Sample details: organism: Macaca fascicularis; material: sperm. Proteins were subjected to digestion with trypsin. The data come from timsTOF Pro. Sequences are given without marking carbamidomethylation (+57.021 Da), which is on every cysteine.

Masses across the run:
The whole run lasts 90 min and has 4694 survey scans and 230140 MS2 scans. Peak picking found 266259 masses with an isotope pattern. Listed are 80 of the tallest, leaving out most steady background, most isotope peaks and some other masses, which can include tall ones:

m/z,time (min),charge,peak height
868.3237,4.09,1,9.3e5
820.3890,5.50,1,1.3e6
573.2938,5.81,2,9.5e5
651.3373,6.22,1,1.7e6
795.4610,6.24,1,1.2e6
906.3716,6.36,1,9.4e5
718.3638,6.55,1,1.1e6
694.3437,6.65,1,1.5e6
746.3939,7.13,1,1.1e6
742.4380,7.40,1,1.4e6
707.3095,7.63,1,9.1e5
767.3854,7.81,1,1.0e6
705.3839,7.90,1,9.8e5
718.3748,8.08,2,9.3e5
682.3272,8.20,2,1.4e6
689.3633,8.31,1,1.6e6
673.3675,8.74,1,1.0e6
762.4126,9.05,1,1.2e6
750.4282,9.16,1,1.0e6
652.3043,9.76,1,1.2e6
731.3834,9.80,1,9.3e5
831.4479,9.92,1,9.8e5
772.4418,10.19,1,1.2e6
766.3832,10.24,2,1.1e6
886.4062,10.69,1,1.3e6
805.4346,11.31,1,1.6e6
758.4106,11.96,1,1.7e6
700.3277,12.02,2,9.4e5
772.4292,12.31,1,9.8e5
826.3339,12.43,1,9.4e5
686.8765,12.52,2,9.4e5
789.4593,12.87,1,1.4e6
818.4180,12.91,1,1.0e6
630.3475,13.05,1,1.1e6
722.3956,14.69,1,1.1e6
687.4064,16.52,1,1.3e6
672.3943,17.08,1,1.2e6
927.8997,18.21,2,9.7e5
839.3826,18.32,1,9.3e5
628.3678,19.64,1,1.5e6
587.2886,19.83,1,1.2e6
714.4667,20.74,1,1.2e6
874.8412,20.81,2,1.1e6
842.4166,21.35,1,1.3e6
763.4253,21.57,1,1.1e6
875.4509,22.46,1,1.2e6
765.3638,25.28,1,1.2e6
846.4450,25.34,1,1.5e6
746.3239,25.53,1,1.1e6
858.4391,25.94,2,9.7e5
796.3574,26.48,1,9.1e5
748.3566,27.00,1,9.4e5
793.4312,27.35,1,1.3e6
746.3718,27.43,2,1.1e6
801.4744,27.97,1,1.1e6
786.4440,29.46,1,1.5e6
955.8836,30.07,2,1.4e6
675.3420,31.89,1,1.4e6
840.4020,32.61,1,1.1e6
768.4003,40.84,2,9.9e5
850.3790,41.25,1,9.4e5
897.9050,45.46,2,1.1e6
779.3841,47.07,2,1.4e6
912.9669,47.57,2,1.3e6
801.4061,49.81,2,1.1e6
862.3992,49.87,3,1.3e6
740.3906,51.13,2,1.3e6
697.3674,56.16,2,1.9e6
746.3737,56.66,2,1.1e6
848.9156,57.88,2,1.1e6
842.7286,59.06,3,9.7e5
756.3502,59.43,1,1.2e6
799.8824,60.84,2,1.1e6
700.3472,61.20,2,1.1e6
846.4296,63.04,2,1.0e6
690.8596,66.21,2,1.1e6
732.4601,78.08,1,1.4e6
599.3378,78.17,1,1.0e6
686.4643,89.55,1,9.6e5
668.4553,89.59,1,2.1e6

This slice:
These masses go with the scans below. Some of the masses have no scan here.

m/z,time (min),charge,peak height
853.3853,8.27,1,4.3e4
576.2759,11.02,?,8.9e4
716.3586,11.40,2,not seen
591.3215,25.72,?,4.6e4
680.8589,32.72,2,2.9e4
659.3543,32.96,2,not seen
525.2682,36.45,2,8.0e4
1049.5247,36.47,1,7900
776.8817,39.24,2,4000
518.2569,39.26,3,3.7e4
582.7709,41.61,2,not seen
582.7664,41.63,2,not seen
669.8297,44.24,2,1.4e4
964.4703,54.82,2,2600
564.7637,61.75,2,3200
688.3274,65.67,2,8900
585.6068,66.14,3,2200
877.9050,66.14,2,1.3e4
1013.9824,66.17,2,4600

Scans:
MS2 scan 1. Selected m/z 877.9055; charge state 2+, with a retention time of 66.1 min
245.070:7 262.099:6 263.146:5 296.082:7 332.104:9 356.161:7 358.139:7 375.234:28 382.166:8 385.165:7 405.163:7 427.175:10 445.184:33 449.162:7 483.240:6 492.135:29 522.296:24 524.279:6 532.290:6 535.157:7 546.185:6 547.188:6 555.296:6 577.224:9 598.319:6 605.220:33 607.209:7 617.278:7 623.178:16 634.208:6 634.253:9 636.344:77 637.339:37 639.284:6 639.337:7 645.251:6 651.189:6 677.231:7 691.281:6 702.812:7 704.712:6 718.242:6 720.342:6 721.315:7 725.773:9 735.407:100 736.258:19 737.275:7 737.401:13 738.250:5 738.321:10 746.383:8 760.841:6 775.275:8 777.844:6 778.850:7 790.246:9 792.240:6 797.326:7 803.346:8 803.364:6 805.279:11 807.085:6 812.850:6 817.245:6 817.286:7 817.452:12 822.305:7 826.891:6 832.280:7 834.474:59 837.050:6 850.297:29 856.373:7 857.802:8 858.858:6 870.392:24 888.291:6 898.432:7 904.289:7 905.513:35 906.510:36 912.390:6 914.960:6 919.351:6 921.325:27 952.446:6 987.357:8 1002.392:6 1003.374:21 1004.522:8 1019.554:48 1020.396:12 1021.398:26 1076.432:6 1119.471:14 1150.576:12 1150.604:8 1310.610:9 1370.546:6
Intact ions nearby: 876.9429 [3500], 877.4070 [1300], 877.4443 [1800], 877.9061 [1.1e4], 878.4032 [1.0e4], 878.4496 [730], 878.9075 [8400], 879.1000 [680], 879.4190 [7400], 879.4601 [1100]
Ion assignments:
  375.234 y3 +LSR
  522.296 y4 +F
  636.344 y5 +N
  735.407 y6 +V
  834.474 y7 +V
  905.513 y8 +A
  1019.554 y9 +N
  1150.604 y10 +M
  1310.610 y11 +C
  720.342 y12++ +E
  777.844 y13++ +D
  445.184 b4
  605.220 b5 +C
  736.258 b6 +M
  850.297 b7 +N
  921.325 b8 +A
  1020.396 b9 +V
  1119.471 b10 +V
  817.452 y7-NH3
  812.850 y14-NH3++
  427.175 b4-H2O
  718.242 b6-H2O
  832.280 b7-H2O
  1002.392 b9-H2O
  1003.374 b9-NH3
  577.224 a5
  822.305 a7
  332.104 int SDE
  492.135 int SDEC
  535.157 int ECMN
  906.510 y8 M+1
Candidates, best first:
  LSDECMNAVVNFLSR	almost certain, 99%

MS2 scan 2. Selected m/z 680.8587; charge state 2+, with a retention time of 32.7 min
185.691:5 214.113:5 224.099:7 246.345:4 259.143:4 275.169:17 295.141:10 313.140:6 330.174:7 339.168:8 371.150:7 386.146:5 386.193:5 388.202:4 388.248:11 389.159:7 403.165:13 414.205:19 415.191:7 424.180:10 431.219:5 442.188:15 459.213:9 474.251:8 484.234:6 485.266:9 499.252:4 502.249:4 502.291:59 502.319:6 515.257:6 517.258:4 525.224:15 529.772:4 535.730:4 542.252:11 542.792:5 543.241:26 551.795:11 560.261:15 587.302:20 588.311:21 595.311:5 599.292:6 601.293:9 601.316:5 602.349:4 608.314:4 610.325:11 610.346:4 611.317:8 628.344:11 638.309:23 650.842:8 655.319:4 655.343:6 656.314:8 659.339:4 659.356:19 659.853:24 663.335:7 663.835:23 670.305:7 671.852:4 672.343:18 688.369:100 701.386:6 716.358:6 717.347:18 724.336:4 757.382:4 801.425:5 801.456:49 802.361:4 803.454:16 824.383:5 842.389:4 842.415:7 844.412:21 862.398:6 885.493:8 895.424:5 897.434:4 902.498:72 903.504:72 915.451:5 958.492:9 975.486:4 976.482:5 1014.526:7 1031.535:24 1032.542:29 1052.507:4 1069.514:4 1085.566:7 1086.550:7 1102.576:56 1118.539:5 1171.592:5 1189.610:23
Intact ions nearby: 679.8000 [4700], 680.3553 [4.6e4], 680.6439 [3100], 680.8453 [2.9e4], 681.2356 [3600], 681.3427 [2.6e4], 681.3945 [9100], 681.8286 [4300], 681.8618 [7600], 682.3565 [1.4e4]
Ion assignments:
  275.169 y2 +QK
  388.248 y3 +I
  502.291 y4 +N
  688.369 y5 +W
  801.456 y6 +L
  902.498 y7 +T
  1031.535 y8 +E
  1102.576 y9 +A
  551.795 y9++
  1189.610 y10 +S
  595.311 y10++
  259.143 b2 +K[+43.0058]S
  330.174 b3 +A
  459.213 b4 +E
  560.261 b5 +T
  1086.550 b9
  485.266 y4-NH3
  885.493 y7-NH3
  1014.526 y8-NH3
  1085.566 y9-NH3
  542.792 y9-H2O++
  1171.592 y10-H2O
  442.188 b4-NH3
  542.252 b5-H2O
  543.241 b5-NH3
  655.343 b6-H2O
  656.314 b6-NH3
  842.389 b7-NH3
  1069.514 b9-NH3
  599.292 b10-NH3++
  431.219 a4
  671.852 precursor-H2O++
  672.343 precursor-NH3++
  515.257 int TLWN
  903.504 y7 M+1
  1032.542 y8 M+1
Candidates, best first:
  K[+43.0058]SAETLWNIQK	about even, 55%
  [+43.0058]-KSAETLWNIQK	less likely, 35%

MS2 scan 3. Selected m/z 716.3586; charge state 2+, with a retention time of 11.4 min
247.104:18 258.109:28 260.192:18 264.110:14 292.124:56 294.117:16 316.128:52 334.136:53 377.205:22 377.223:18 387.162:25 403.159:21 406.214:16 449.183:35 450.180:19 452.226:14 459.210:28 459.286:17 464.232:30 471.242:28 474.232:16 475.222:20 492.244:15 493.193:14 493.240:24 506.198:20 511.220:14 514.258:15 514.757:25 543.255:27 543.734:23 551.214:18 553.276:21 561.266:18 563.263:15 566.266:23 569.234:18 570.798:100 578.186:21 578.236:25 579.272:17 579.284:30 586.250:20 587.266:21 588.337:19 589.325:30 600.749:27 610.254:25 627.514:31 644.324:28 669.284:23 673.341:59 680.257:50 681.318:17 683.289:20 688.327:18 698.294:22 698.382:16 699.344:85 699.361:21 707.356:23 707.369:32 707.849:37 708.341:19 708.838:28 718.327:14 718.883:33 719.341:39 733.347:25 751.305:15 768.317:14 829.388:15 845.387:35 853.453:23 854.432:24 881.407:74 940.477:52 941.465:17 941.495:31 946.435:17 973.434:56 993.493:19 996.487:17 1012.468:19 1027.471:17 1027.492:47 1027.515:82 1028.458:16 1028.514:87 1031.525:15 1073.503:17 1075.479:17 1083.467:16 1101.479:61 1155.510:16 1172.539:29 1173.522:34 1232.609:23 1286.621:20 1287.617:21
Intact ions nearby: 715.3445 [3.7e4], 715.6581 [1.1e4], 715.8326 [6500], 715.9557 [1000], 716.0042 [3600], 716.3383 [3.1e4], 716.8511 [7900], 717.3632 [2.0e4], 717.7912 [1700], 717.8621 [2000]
Ion assignments:
  260.192 y2 +LK
  459.286 y4 +QA
  588.337 y5 +E
  853.453 y7 +HQ
  940.477 y8 +S
  1027.515 y9 +S
  514.258 y9++
  570.798 y10++ +I
  644.324 y11++ +F
  292.124 b3 +SGF
  492.244 b5 +IS
  579.272 b6 +S
  973.434 b9 +HQE
  1101.479 b10 +Q
  1172.539 b11 +A
  698.382 y6-H2O
  699.361 y6-NH3
  474.232 b5-H2O
  561.266 b6-H2O
  1083.467 b10-H2O
  1155.510 b11-NH3
  707.356 precursor-H2O++
  707.849 precursor-NH3++
  1028.514 y9 M+1
Candidates, best first:
  SGFISSHQEQALK	almost certain, 99%

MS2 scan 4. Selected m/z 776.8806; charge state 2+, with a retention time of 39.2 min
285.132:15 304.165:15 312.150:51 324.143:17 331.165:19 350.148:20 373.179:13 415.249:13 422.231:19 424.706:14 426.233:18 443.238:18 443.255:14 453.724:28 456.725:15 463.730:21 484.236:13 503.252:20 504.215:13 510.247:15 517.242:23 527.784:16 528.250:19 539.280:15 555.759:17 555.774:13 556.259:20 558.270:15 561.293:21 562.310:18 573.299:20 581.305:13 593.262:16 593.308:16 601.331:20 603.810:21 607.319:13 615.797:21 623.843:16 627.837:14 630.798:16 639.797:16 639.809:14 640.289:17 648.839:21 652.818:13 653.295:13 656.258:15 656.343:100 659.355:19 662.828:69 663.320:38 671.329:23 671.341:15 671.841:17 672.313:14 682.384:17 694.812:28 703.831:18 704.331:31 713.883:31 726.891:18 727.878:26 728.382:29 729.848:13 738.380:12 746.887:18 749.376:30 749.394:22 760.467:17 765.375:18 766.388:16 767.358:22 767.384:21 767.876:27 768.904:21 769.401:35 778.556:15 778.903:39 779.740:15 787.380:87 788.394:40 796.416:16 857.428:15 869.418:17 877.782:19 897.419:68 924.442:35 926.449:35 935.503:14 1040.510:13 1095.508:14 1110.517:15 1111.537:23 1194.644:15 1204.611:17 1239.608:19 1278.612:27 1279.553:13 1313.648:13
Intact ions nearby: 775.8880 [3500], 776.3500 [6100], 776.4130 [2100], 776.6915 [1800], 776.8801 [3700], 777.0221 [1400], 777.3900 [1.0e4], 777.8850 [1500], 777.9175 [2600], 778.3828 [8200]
Ion assignments:
  422.231 y3 +FQK
  656.343 y5 +PH
  787.380 y6 +M
  924.442 y7 +H
  1110.517 y8 +W
  555.774 y8++
  662.828 y10++ +TL
  443.255 b4
  766.388 b6 +WH
  897.419 b7 +M
  1278.612 b10 +PHF
  639.809 b10++
  703.831 b11++ +Q
  312.150 b3-H2O
  630.798 b10-H2O++
  694.812 b11-H2O++
  415.249 a4
  767.876 precursor-H2O++
Candidates, best first:
  LDTLWHMPHFQK	almost certain, 99%

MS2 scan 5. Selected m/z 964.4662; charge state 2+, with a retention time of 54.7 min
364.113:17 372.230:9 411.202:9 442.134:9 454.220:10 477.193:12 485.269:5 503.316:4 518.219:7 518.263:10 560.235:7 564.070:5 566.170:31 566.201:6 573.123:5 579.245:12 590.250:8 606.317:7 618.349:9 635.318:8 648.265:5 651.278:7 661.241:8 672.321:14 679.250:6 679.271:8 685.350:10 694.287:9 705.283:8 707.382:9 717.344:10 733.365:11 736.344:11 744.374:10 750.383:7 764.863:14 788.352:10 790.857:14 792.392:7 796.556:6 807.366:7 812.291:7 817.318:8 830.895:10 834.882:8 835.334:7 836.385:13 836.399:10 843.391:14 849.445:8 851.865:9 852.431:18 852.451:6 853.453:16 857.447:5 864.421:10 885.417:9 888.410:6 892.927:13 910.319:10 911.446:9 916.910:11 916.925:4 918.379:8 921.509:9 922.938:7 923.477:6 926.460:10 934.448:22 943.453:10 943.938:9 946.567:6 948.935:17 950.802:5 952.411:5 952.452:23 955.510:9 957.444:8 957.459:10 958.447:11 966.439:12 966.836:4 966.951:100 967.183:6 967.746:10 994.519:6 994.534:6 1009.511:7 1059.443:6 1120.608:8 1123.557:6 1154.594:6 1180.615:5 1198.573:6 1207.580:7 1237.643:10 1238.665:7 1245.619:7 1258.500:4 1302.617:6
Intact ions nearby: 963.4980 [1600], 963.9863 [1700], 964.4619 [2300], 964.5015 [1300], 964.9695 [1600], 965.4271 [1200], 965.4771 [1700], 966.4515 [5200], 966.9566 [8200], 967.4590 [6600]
Ion assignments:
  503.316 y5
  618.349 y6 +D
  852.451 y8 +PH
  923.477 y9 +A
  994.534 y10 +A
  1123.557 y11 +E
  733.365 y14++ +DNL
  372.230 y4-H2O
  560.235 b5-H2O
  788.352 b7-NH3
  1059.443 b10-NH3
Candidates, best first:
  FDSIDNLEAAPHDIGSVK	more likely than not, 80%

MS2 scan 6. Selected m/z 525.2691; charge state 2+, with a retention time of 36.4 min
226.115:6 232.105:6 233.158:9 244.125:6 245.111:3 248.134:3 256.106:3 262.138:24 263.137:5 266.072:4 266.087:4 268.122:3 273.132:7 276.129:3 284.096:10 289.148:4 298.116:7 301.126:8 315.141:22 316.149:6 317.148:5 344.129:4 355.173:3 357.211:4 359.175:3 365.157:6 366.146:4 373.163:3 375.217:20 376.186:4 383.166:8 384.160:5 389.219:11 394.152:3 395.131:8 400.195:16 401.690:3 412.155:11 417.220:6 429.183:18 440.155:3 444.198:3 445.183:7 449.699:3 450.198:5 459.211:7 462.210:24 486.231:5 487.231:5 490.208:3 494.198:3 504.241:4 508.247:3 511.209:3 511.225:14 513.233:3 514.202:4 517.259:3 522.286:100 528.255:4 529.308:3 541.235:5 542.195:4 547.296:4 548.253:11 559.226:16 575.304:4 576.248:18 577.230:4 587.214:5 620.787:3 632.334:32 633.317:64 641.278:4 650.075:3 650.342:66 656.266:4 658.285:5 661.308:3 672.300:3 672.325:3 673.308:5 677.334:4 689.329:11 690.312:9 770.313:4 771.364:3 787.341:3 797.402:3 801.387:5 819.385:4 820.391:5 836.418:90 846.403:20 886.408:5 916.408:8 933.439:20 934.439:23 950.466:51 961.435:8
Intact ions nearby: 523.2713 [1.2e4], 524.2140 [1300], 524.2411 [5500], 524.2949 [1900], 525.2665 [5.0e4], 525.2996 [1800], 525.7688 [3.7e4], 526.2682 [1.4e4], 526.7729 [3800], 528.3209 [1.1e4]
Ion assignments:
  262.138 y2 +DK
  375.217 y3 +I
  522.286 y4 +F
  650.342 y5 +Q
  836.418 y6 +W
  950.466 y7 +N
  400.195 b3 +VNW
  528.255 b4 +Q
  244.125 y2-H2O
  245.111 y2-NH3
  357.211 y3-H2O
  632.334 y5-H2O
  633.317 y5-NH3
  819.385 y6-NH3
  933.439 y7-NH3
  383.166 b3-NH3
  511.225 b4-NH3
  658.285 b5-NH3
  771.364 b6-NH3
  886.408 b7-NH3
  273.132 int NW-CO
  276.129 int QF
  301.126 int NW
  315.141 int WQ
  429.183 int NWQ
  462.210 int WQF
  504.241 int QFID
  576.248 int NWQF
  934.439 y7-NH3 M+1
Candidates, best first:
  VNWQFIDK	almost certain, 99%

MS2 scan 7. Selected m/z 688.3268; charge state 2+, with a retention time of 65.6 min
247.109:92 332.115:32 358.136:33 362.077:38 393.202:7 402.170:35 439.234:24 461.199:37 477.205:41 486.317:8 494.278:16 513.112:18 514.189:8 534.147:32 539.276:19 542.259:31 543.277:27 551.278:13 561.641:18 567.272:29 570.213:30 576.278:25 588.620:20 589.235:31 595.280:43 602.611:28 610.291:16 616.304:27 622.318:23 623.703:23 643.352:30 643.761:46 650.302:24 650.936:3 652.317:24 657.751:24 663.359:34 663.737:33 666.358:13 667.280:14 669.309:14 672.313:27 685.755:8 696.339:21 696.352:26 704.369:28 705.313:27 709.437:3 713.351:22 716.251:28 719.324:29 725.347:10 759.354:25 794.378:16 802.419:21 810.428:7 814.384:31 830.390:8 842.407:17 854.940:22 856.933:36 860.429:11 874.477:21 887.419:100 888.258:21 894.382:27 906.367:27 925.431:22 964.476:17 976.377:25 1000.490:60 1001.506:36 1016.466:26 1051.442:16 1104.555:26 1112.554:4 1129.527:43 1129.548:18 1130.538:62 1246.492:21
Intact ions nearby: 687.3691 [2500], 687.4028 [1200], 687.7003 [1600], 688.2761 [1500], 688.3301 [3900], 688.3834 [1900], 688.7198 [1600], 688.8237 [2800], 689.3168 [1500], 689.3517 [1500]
Ion assignments:
  247.109 y2 +PM
  759.354 b8
  830.390 b9 +A
  887.419 b10 +G
  1000.490 b11 +L
  1129.548 b12 +E
  358.136 y3-H2O
  393.202 b4-H2O
Candidates, best first:
  EPALGGSFAGLEPM	more likely than not, 65%

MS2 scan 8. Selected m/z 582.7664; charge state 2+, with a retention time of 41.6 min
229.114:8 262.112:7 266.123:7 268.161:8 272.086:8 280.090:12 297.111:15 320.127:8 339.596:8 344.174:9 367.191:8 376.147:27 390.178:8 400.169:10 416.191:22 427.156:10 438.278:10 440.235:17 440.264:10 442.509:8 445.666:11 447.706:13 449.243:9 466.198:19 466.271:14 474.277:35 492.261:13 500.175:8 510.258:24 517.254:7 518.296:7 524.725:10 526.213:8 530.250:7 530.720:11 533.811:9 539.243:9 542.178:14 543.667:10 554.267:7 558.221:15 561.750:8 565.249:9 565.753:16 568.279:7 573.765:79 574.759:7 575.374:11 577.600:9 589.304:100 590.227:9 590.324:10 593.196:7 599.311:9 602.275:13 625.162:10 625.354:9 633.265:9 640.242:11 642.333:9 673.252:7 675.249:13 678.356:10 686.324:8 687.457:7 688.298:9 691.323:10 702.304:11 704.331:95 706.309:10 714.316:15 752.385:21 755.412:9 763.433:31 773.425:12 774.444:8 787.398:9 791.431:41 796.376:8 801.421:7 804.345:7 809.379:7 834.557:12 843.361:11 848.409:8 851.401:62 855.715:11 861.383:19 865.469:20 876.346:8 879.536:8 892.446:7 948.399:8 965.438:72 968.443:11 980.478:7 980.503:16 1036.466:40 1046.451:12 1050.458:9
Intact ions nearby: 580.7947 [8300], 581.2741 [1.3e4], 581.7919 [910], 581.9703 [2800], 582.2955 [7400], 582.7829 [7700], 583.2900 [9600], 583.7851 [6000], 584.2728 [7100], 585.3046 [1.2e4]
Ion assignments:
  474.277 y3 +LWR
  589.304 y4 +D
  704.331 y5 +D
  851.401 y6 +F
  965.438 y7 +N
  1036.466 y8 +A
  804.345 b7
  686.324 y5-H2O
  558.221 b5-H2O
  673.252 b6-H2O
  573.765 precursor-H2O++
Candidates, best first:
  QANFDDLWR	almost certain, 99%

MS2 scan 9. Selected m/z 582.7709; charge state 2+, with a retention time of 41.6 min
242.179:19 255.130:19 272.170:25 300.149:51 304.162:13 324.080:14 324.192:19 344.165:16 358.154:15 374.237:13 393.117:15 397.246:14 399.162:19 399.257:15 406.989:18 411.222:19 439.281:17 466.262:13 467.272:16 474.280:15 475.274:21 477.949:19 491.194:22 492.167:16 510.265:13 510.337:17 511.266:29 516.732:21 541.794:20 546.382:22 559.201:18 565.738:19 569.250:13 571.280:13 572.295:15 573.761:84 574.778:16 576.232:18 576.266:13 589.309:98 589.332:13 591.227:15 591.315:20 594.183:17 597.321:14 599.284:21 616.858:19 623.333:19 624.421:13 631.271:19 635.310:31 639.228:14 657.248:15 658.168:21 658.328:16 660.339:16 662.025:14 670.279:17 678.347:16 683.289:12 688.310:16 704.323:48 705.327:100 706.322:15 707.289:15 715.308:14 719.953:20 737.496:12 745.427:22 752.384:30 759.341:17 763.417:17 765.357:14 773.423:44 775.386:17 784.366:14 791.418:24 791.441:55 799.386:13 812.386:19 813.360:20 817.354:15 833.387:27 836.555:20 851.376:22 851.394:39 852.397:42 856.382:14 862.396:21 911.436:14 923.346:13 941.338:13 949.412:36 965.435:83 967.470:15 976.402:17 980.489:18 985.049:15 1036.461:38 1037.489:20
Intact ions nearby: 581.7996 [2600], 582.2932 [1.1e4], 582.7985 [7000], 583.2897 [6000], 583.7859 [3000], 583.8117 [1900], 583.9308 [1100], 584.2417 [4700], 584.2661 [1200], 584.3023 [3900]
The same precursor as scan 8 and at about the same time. Shared peaks include that scan's y3, y4, y5, y6, y7 and y8.
Ion assignments:
  474.280 y3 +LWR
  589.309 y4 +D
  704.323 y5 +D
  851.394 y6 +F
  965.435 y7 +N
  1036.461 y8 +A
  576.232 b5
  344.165 y2-NH3
  833.387 y6-H2O
  559.201 b5-NH3
  573.761 precursor-H2O++
  852.397 y6 M+1
Candidates, best first:
  QANFDDLWR	almost certain, 99%

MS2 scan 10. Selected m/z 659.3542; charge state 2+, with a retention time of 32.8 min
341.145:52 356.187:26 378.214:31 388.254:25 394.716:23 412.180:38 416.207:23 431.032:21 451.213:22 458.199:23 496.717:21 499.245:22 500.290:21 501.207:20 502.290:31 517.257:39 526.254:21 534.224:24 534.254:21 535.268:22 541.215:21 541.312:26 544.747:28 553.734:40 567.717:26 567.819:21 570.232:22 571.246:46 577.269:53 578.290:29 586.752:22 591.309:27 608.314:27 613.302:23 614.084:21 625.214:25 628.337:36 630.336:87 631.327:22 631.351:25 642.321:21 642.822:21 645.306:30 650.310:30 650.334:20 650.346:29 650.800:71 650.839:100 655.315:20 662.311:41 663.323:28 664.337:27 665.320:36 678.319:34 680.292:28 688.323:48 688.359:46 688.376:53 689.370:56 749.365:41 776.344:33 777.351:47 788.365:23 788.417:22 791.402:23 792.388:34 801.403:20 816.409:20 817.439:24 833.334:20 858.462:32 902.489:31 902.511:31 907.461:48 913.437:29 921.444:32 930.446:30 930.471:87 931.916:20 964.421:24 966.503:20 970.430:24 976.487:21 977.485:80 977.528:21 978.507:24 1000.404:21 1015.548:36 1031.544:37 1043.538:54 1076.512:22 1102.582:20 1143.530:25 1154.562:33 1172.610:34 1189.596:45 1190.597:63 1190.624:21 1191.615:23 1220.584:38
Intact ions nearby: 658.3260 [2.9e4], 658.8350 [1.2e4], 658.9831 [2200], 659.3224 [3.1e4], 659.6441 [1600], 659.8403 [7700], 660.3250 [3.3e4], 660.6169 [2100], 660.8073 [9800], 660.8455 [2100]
Ion assignments:
  388.254 y3 +IQK
  502.290 y4 +N
  688.376 y5 +W
  902.511 y7 +TL
  1031.544 y8 +E
  1102.582 y9 +A
  1189.596 y10 +S
  416.207 b4
  517.257 b5 +T
  630.336 b6 +L
  816.409 b7 +W
  930.471 b8 +N
  1043.538 b9 +I
  1172.610 y10-NH3
  499.245 b5-H2O
  913.437 b8-NH3
  1154.562 b10-NH3
  1015.548 a9
  650.346 precursor-H2O++
  650.839 precursor-NH3++
  356.187 int NIQ
  1190.597 y10 M+1
Candidates, best first:
  KSAETLWNIQK	almost certain, 99%

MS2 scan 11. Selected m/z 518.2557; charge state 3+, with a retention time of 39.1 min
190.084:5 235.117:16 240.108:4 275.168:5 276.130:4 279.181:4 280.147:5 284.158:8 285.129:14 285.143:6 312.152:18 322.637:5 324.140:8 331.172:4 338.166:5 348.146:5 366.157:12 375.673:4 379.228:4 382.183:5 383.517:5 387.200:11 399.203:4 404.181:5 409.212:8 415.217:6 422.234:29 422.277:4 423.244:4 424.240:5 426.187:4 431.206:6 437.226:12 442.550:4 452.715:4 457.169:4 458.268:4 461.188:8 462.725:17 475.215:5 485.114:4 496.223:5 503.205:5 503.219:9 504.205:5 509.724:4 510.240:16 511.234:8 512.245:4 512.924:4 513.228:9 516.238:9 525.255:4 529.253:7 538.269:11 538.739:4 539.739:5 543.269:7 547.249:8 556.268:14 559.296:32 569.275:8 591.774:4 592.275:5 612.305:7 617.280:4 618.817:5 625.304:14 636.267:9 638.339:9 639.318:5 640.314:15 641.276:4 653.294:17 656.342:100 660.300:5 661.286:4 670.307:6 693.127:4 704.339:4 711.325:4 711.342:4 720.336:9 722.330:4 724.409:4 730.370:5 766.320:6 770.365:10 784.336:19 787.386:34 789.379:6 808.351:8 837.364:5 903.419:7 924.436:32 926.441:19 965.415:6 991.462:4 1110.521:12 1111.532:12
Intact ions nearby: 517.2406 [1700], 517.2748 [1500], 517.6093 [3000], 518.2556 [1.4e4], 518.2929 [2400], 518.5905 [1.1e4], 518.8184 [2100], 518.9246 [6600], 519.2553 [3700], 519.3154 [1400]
Same neutral mass as scan 4, in a different charge state and at about the same time. Recurring here: that scan's y3, y5, y6, y7 and y8.
Ion assignments:
  275.168 y2 +QK
  422.234 y3 +F
  559.296 y4 +H
  280.147 y4++
  656.342 y5 +P
  787.386 y6 +M
  924.436 y7 +H
  462.725 y7++
  1110.521 y8 +W
  612.305 y9++ +L
  720.336 y11++ +DT
  639.318 y5-NH3
  770.365 y6-NH3
  547.249 y8-NH3++
  711.342 y11-H2O++
  312.152 b3-H2O
  512.245 precursor-H2O+++
  366.157 int HMP
  382.183 int PHF
  437.226 int LWH
  510.240 int PHFQ
  516.238 int DTLW
  538.269 int TLWH
  1111.532 y8 M+1
Candidates, best first:
  LDTLWHMPHFQK	almost certain, 99%

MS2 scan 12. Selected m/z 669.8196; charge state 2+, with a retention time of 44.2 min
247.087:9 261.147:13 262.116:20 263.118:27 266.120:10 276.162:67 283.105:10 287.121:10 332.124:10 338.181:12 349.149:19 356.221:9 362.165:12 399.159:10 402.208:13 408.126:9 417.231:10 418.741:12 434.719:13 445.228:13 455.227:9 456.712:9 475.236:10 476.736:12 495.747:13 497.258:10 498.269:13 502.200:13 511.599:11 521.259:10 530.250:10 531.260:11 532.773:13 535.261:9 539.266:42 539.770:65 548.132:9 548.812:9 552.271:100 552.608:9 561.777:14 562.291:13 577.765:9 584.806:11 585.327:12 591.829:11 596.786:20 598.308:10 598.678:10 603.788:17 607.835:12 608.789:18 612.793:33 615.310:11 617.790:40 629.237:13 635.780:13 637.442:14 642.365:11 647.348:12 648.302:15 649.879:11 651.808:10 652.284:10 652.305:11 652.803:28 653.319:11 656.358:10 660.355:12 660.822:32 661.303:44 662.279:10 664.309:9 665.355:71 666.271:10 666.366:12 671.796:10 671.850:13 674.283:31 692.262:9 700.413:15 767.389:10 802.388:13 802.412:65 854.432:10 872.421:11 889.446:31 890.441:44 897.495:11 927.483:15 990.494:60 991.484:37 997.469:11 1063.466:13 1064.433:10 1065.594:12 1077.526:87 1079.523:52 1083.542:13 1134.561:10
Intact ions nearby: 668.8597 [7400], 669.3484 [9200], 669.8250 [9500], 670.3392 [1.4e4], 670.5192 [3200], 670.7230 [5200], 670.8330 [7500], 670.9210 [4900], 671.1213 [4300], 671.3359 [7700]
Ion assignments:
  276.162 y2 +TR
  552.271 y4 +FE
  665.355 y5 +I
  802.412 y6 +H
  889.446 y7 +S
  445.228 y7++
  990.494 y8 +T
  495.747 y8++
  1077.526 y9 +S
  539.266 y9++
  612.793 y10++ +F
  262.116 b2 +NF
  349.149 b3 +S
  674.283 b6 +TSH
  1063.466 b9 +IFE
  647.348 y5-H2O
  872.421 y7-NH3
  530.250 y9-H2O++
  603.788 y10-H2O++
  332.124 b3-NH3
  660.822 precursor-H2O++
  661.303 precursor-NH3++
  338.181 int SHI
Candidates, best first:
  NFSTSHIFETR	almost certain, 99%

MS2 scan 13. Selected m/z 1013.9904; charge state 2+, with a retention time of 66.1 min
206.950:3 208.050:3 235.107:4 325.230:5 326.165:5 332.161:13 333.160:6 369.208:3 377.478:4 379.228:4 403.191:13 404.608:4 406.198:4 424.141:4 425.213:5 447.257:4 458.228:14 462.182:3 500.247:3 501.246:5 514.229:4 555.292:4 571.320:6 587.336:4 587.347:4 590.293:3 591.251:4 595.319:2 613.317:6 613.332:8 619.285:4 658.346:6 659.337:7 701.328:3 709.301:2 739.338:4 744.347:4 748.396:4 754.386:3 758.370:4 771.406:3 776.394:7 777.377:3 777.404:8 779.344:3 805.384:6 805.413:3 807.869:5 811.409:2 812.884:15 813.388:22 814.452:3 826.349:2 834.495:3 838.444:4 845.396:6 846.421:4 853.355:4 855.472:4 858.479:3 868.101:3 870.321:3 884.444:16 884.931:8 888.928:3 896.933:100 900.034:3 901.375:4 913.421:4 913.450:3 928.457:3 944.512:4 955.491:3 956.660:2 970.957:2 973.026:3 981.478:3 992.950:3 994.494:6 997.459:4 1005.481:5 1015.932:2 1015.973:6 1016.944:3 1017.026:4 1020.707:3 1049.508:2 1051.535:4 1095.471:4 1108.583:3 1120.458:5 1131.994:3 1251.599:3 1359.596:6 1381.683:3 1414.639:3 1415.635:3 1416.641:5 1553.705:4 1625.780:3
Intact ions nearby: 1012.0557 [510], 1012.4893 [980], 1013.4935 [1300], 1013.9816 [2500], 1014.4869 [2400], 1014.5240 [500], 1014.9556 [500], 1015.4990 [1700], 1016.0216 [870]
Ion assignments:
  458.228 y4
  571.320 y5 +L
  658.346 y6 +S
  1049.508 y9 +DYL
  1251.599 y11 +SD
  1414.639 y12 +Y
  812.884 y14++ +PL
  896.933 y16++ +PA
  235.107 b2 +SF
  332.161 b3 +P
  403.191 b4 +A
  500.247 b5 +P
  613.332 b6 +L
  776.394 b7 +Y
  595.319 b6-H2O
  758.370 b7-H2O
  748.396 a7
  1005.481 precursor-NH3++
  813.388 y14++ M+1
  1415.635 y12 M+1
  1416.641 y12 M+2
Candidates, best first:
  SFPAPLYSDDYLSLEGPR	highly likely, 90%

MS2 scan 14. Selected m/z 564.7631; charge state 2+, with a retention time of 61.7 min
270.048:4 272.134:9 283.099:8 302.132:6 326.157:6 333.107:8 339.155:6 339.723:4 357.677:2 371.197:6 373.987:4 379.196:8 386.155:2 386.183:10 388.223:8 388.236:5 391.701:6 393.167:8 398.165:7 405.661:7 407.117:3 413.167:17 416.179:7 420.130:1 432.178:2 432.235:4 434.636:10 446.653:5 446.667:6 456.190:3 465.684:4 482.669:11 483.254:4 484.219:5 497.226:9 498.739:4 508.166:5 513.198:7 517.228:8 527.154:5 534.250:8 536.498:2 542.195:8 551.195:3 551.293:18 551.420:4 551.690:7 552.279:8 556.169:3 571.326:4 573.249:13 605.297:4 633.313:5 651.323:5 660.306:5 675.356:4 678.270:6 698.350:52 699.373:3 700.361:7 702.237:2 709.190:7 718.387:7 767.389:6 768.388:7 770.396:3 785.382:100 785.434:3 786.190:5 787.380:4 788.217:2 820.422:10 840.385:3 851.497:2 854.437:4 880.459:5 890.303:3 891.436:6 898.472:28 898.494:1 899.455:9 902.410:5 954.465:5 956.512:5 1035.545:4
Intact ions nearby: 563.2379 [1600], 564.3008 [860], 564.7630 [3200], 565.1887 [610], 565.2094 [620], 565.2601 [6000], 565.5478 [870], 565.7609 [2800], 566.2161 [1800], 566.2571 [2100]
Ion assignments:
  388.236 y3 +VNR
  551.293 y4 +Y
  698.350 y5 +F
  785.382 y6 +S
  898.472 y7 +L
  840.385 b7
  272.134 y2-NH3
  371.197 y3-NH3
  767.389 y6-H2O
  880.459 y7-H2O
  498.739 y8-NH3++
  413.167 b4-H2O
Candidates, best first:
  DDLSFYVNR	almost certain, 99%

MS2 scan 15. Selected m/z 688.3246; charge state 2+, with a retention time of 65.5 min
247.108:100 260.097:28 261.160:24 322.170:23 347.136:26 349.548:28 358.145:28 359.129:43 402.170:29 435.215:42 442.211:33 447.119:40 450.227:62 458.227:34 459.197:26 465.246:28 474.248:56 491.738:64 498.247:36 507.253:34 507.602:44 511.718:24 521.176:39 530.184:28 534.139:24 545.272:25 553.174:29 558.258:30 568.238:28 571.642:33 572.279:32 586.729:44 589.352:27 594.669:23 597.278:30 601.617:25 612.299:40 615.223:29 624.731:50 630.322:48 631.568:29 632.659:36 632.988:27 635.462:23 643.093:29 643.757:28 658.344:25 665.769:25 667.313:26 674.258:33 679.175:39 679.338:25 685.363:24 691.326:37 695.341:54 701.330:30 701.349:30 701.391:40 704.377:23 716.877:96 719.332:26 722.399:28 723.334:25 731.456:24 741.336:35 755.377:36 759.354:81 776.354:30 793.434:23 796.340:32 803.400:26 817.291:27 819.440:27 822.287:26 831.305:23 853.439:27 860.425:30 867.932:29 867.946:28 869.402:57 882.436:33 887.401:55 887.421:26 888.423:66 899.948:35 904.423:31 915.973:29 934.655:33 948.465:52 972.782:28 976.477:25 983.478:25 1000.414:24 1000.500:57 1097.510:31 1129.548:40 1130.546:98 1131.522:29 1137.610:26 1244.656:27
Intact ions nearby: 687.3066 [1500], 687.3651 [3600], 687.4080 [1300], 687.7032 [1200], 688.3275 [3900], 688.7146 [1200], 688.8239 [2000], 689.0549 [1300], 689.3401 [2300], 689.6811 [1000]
Ion assignments:
  247.108 y2 +PM
  612.299 b7
  759.354 b8 +F
  887.421 b10 +AG
  1000.500 b11 +L
  1129.548 b12 +E
  358.145 y3-H2O
  1131.522 y12-H2O
  450.227 b5-H2O
  507.253 b6-H2O
  869.402 b10-H2O
  679.338 precursor-H2O++
Candidates, best first:
  EPALGGSFAGLEPM	more likely than not, 70%

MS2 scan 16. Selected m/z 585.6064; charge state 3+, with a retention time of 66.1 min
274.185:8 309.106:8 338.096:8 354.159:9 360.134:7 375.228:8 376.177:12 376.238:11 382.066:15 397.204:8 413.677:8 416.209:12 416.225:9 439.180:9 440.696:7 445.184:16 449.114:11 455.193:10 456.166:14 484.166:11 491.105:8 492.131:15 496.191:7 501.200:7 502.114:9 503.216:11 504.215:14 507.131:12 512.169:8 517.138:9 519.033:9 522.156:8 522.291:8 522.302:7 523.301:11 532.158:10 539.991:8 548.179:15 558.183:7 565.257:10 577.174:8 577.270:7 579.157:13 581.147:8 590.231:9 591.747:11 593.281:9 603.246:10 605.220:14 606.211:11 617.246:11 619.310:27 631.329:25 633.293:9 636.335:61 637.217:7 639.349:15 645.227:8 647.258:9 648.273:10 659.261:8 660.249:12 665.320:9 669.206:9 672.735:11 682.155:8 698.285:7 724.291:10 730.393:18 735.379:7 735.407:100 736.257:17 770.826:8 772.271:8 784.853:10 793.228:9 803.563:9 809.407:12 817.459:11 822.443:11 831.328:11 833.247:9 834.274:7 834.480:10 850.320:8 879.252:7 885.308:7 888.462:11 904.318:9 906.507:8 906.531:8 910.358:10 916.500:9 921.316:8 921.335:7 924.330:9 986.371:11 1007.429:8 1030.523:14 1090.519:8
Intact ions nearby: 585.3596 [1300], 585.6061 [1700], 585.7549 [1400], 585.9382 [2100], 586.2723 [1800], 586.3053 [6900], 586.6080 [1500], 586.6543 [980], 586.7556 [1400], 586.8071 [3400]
Same neutral mass as scan 1, in a different charge state and at about the same time. Shared peaks include that scan's b5, b6, b8, y3, y4, y5, y6 and y7.
Ion assignments:
  375.228 y3 +LSR
  522.302 y4 +F
  636.335 y5 +N
  735.407 y6 +V
  834.480 y7 +V
  445.184 b4
  605.220 b5 +C
  736.257 b6 +M
  850.320 b7 +N
  921.335 b8 +A
  619.310 y5-NH3
  817.459 y7-NH3
  904.318 b8-NH3
  492.131 int SDEC
Candidates, best first:
  LSDECMNAVVNFLSR	almost certain, 99%

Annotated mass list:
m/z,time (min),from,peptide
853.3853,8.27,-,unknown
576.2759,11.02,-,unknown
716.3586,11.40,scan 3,SGFISSHQEQALK
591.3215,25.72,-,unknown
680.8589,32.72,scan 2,K[+43.0058]SAETLWNIQK (site uncertain)
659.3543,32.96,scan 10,KSAETLWNIQK
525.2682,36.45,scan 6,VNWQFIDK
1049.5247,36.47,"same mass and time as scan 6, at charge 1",VNWQFIDK
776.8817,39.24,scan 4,LDTLWHMPHFQK
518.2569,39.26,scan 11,LDTLWHMPHFQK
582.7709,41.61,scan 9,QANFDDLWR
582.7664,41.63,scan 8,QANFDDLWR
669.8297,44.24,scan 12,NFSTSHIFETR
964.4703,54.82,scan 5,FDSIDNLEAAPHDIGSVK (uncertain)
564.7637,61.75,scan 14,DDLSFYVNR
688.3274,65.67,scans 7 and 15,EPALGGSFAGLEPM (uncertain)
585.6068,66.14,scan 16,LSDECMNAVVNFLSR
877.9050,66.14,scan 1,LSDECMNAVVNFLSR
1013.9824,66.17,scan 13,SFPAPLYSDDYLSLEGPR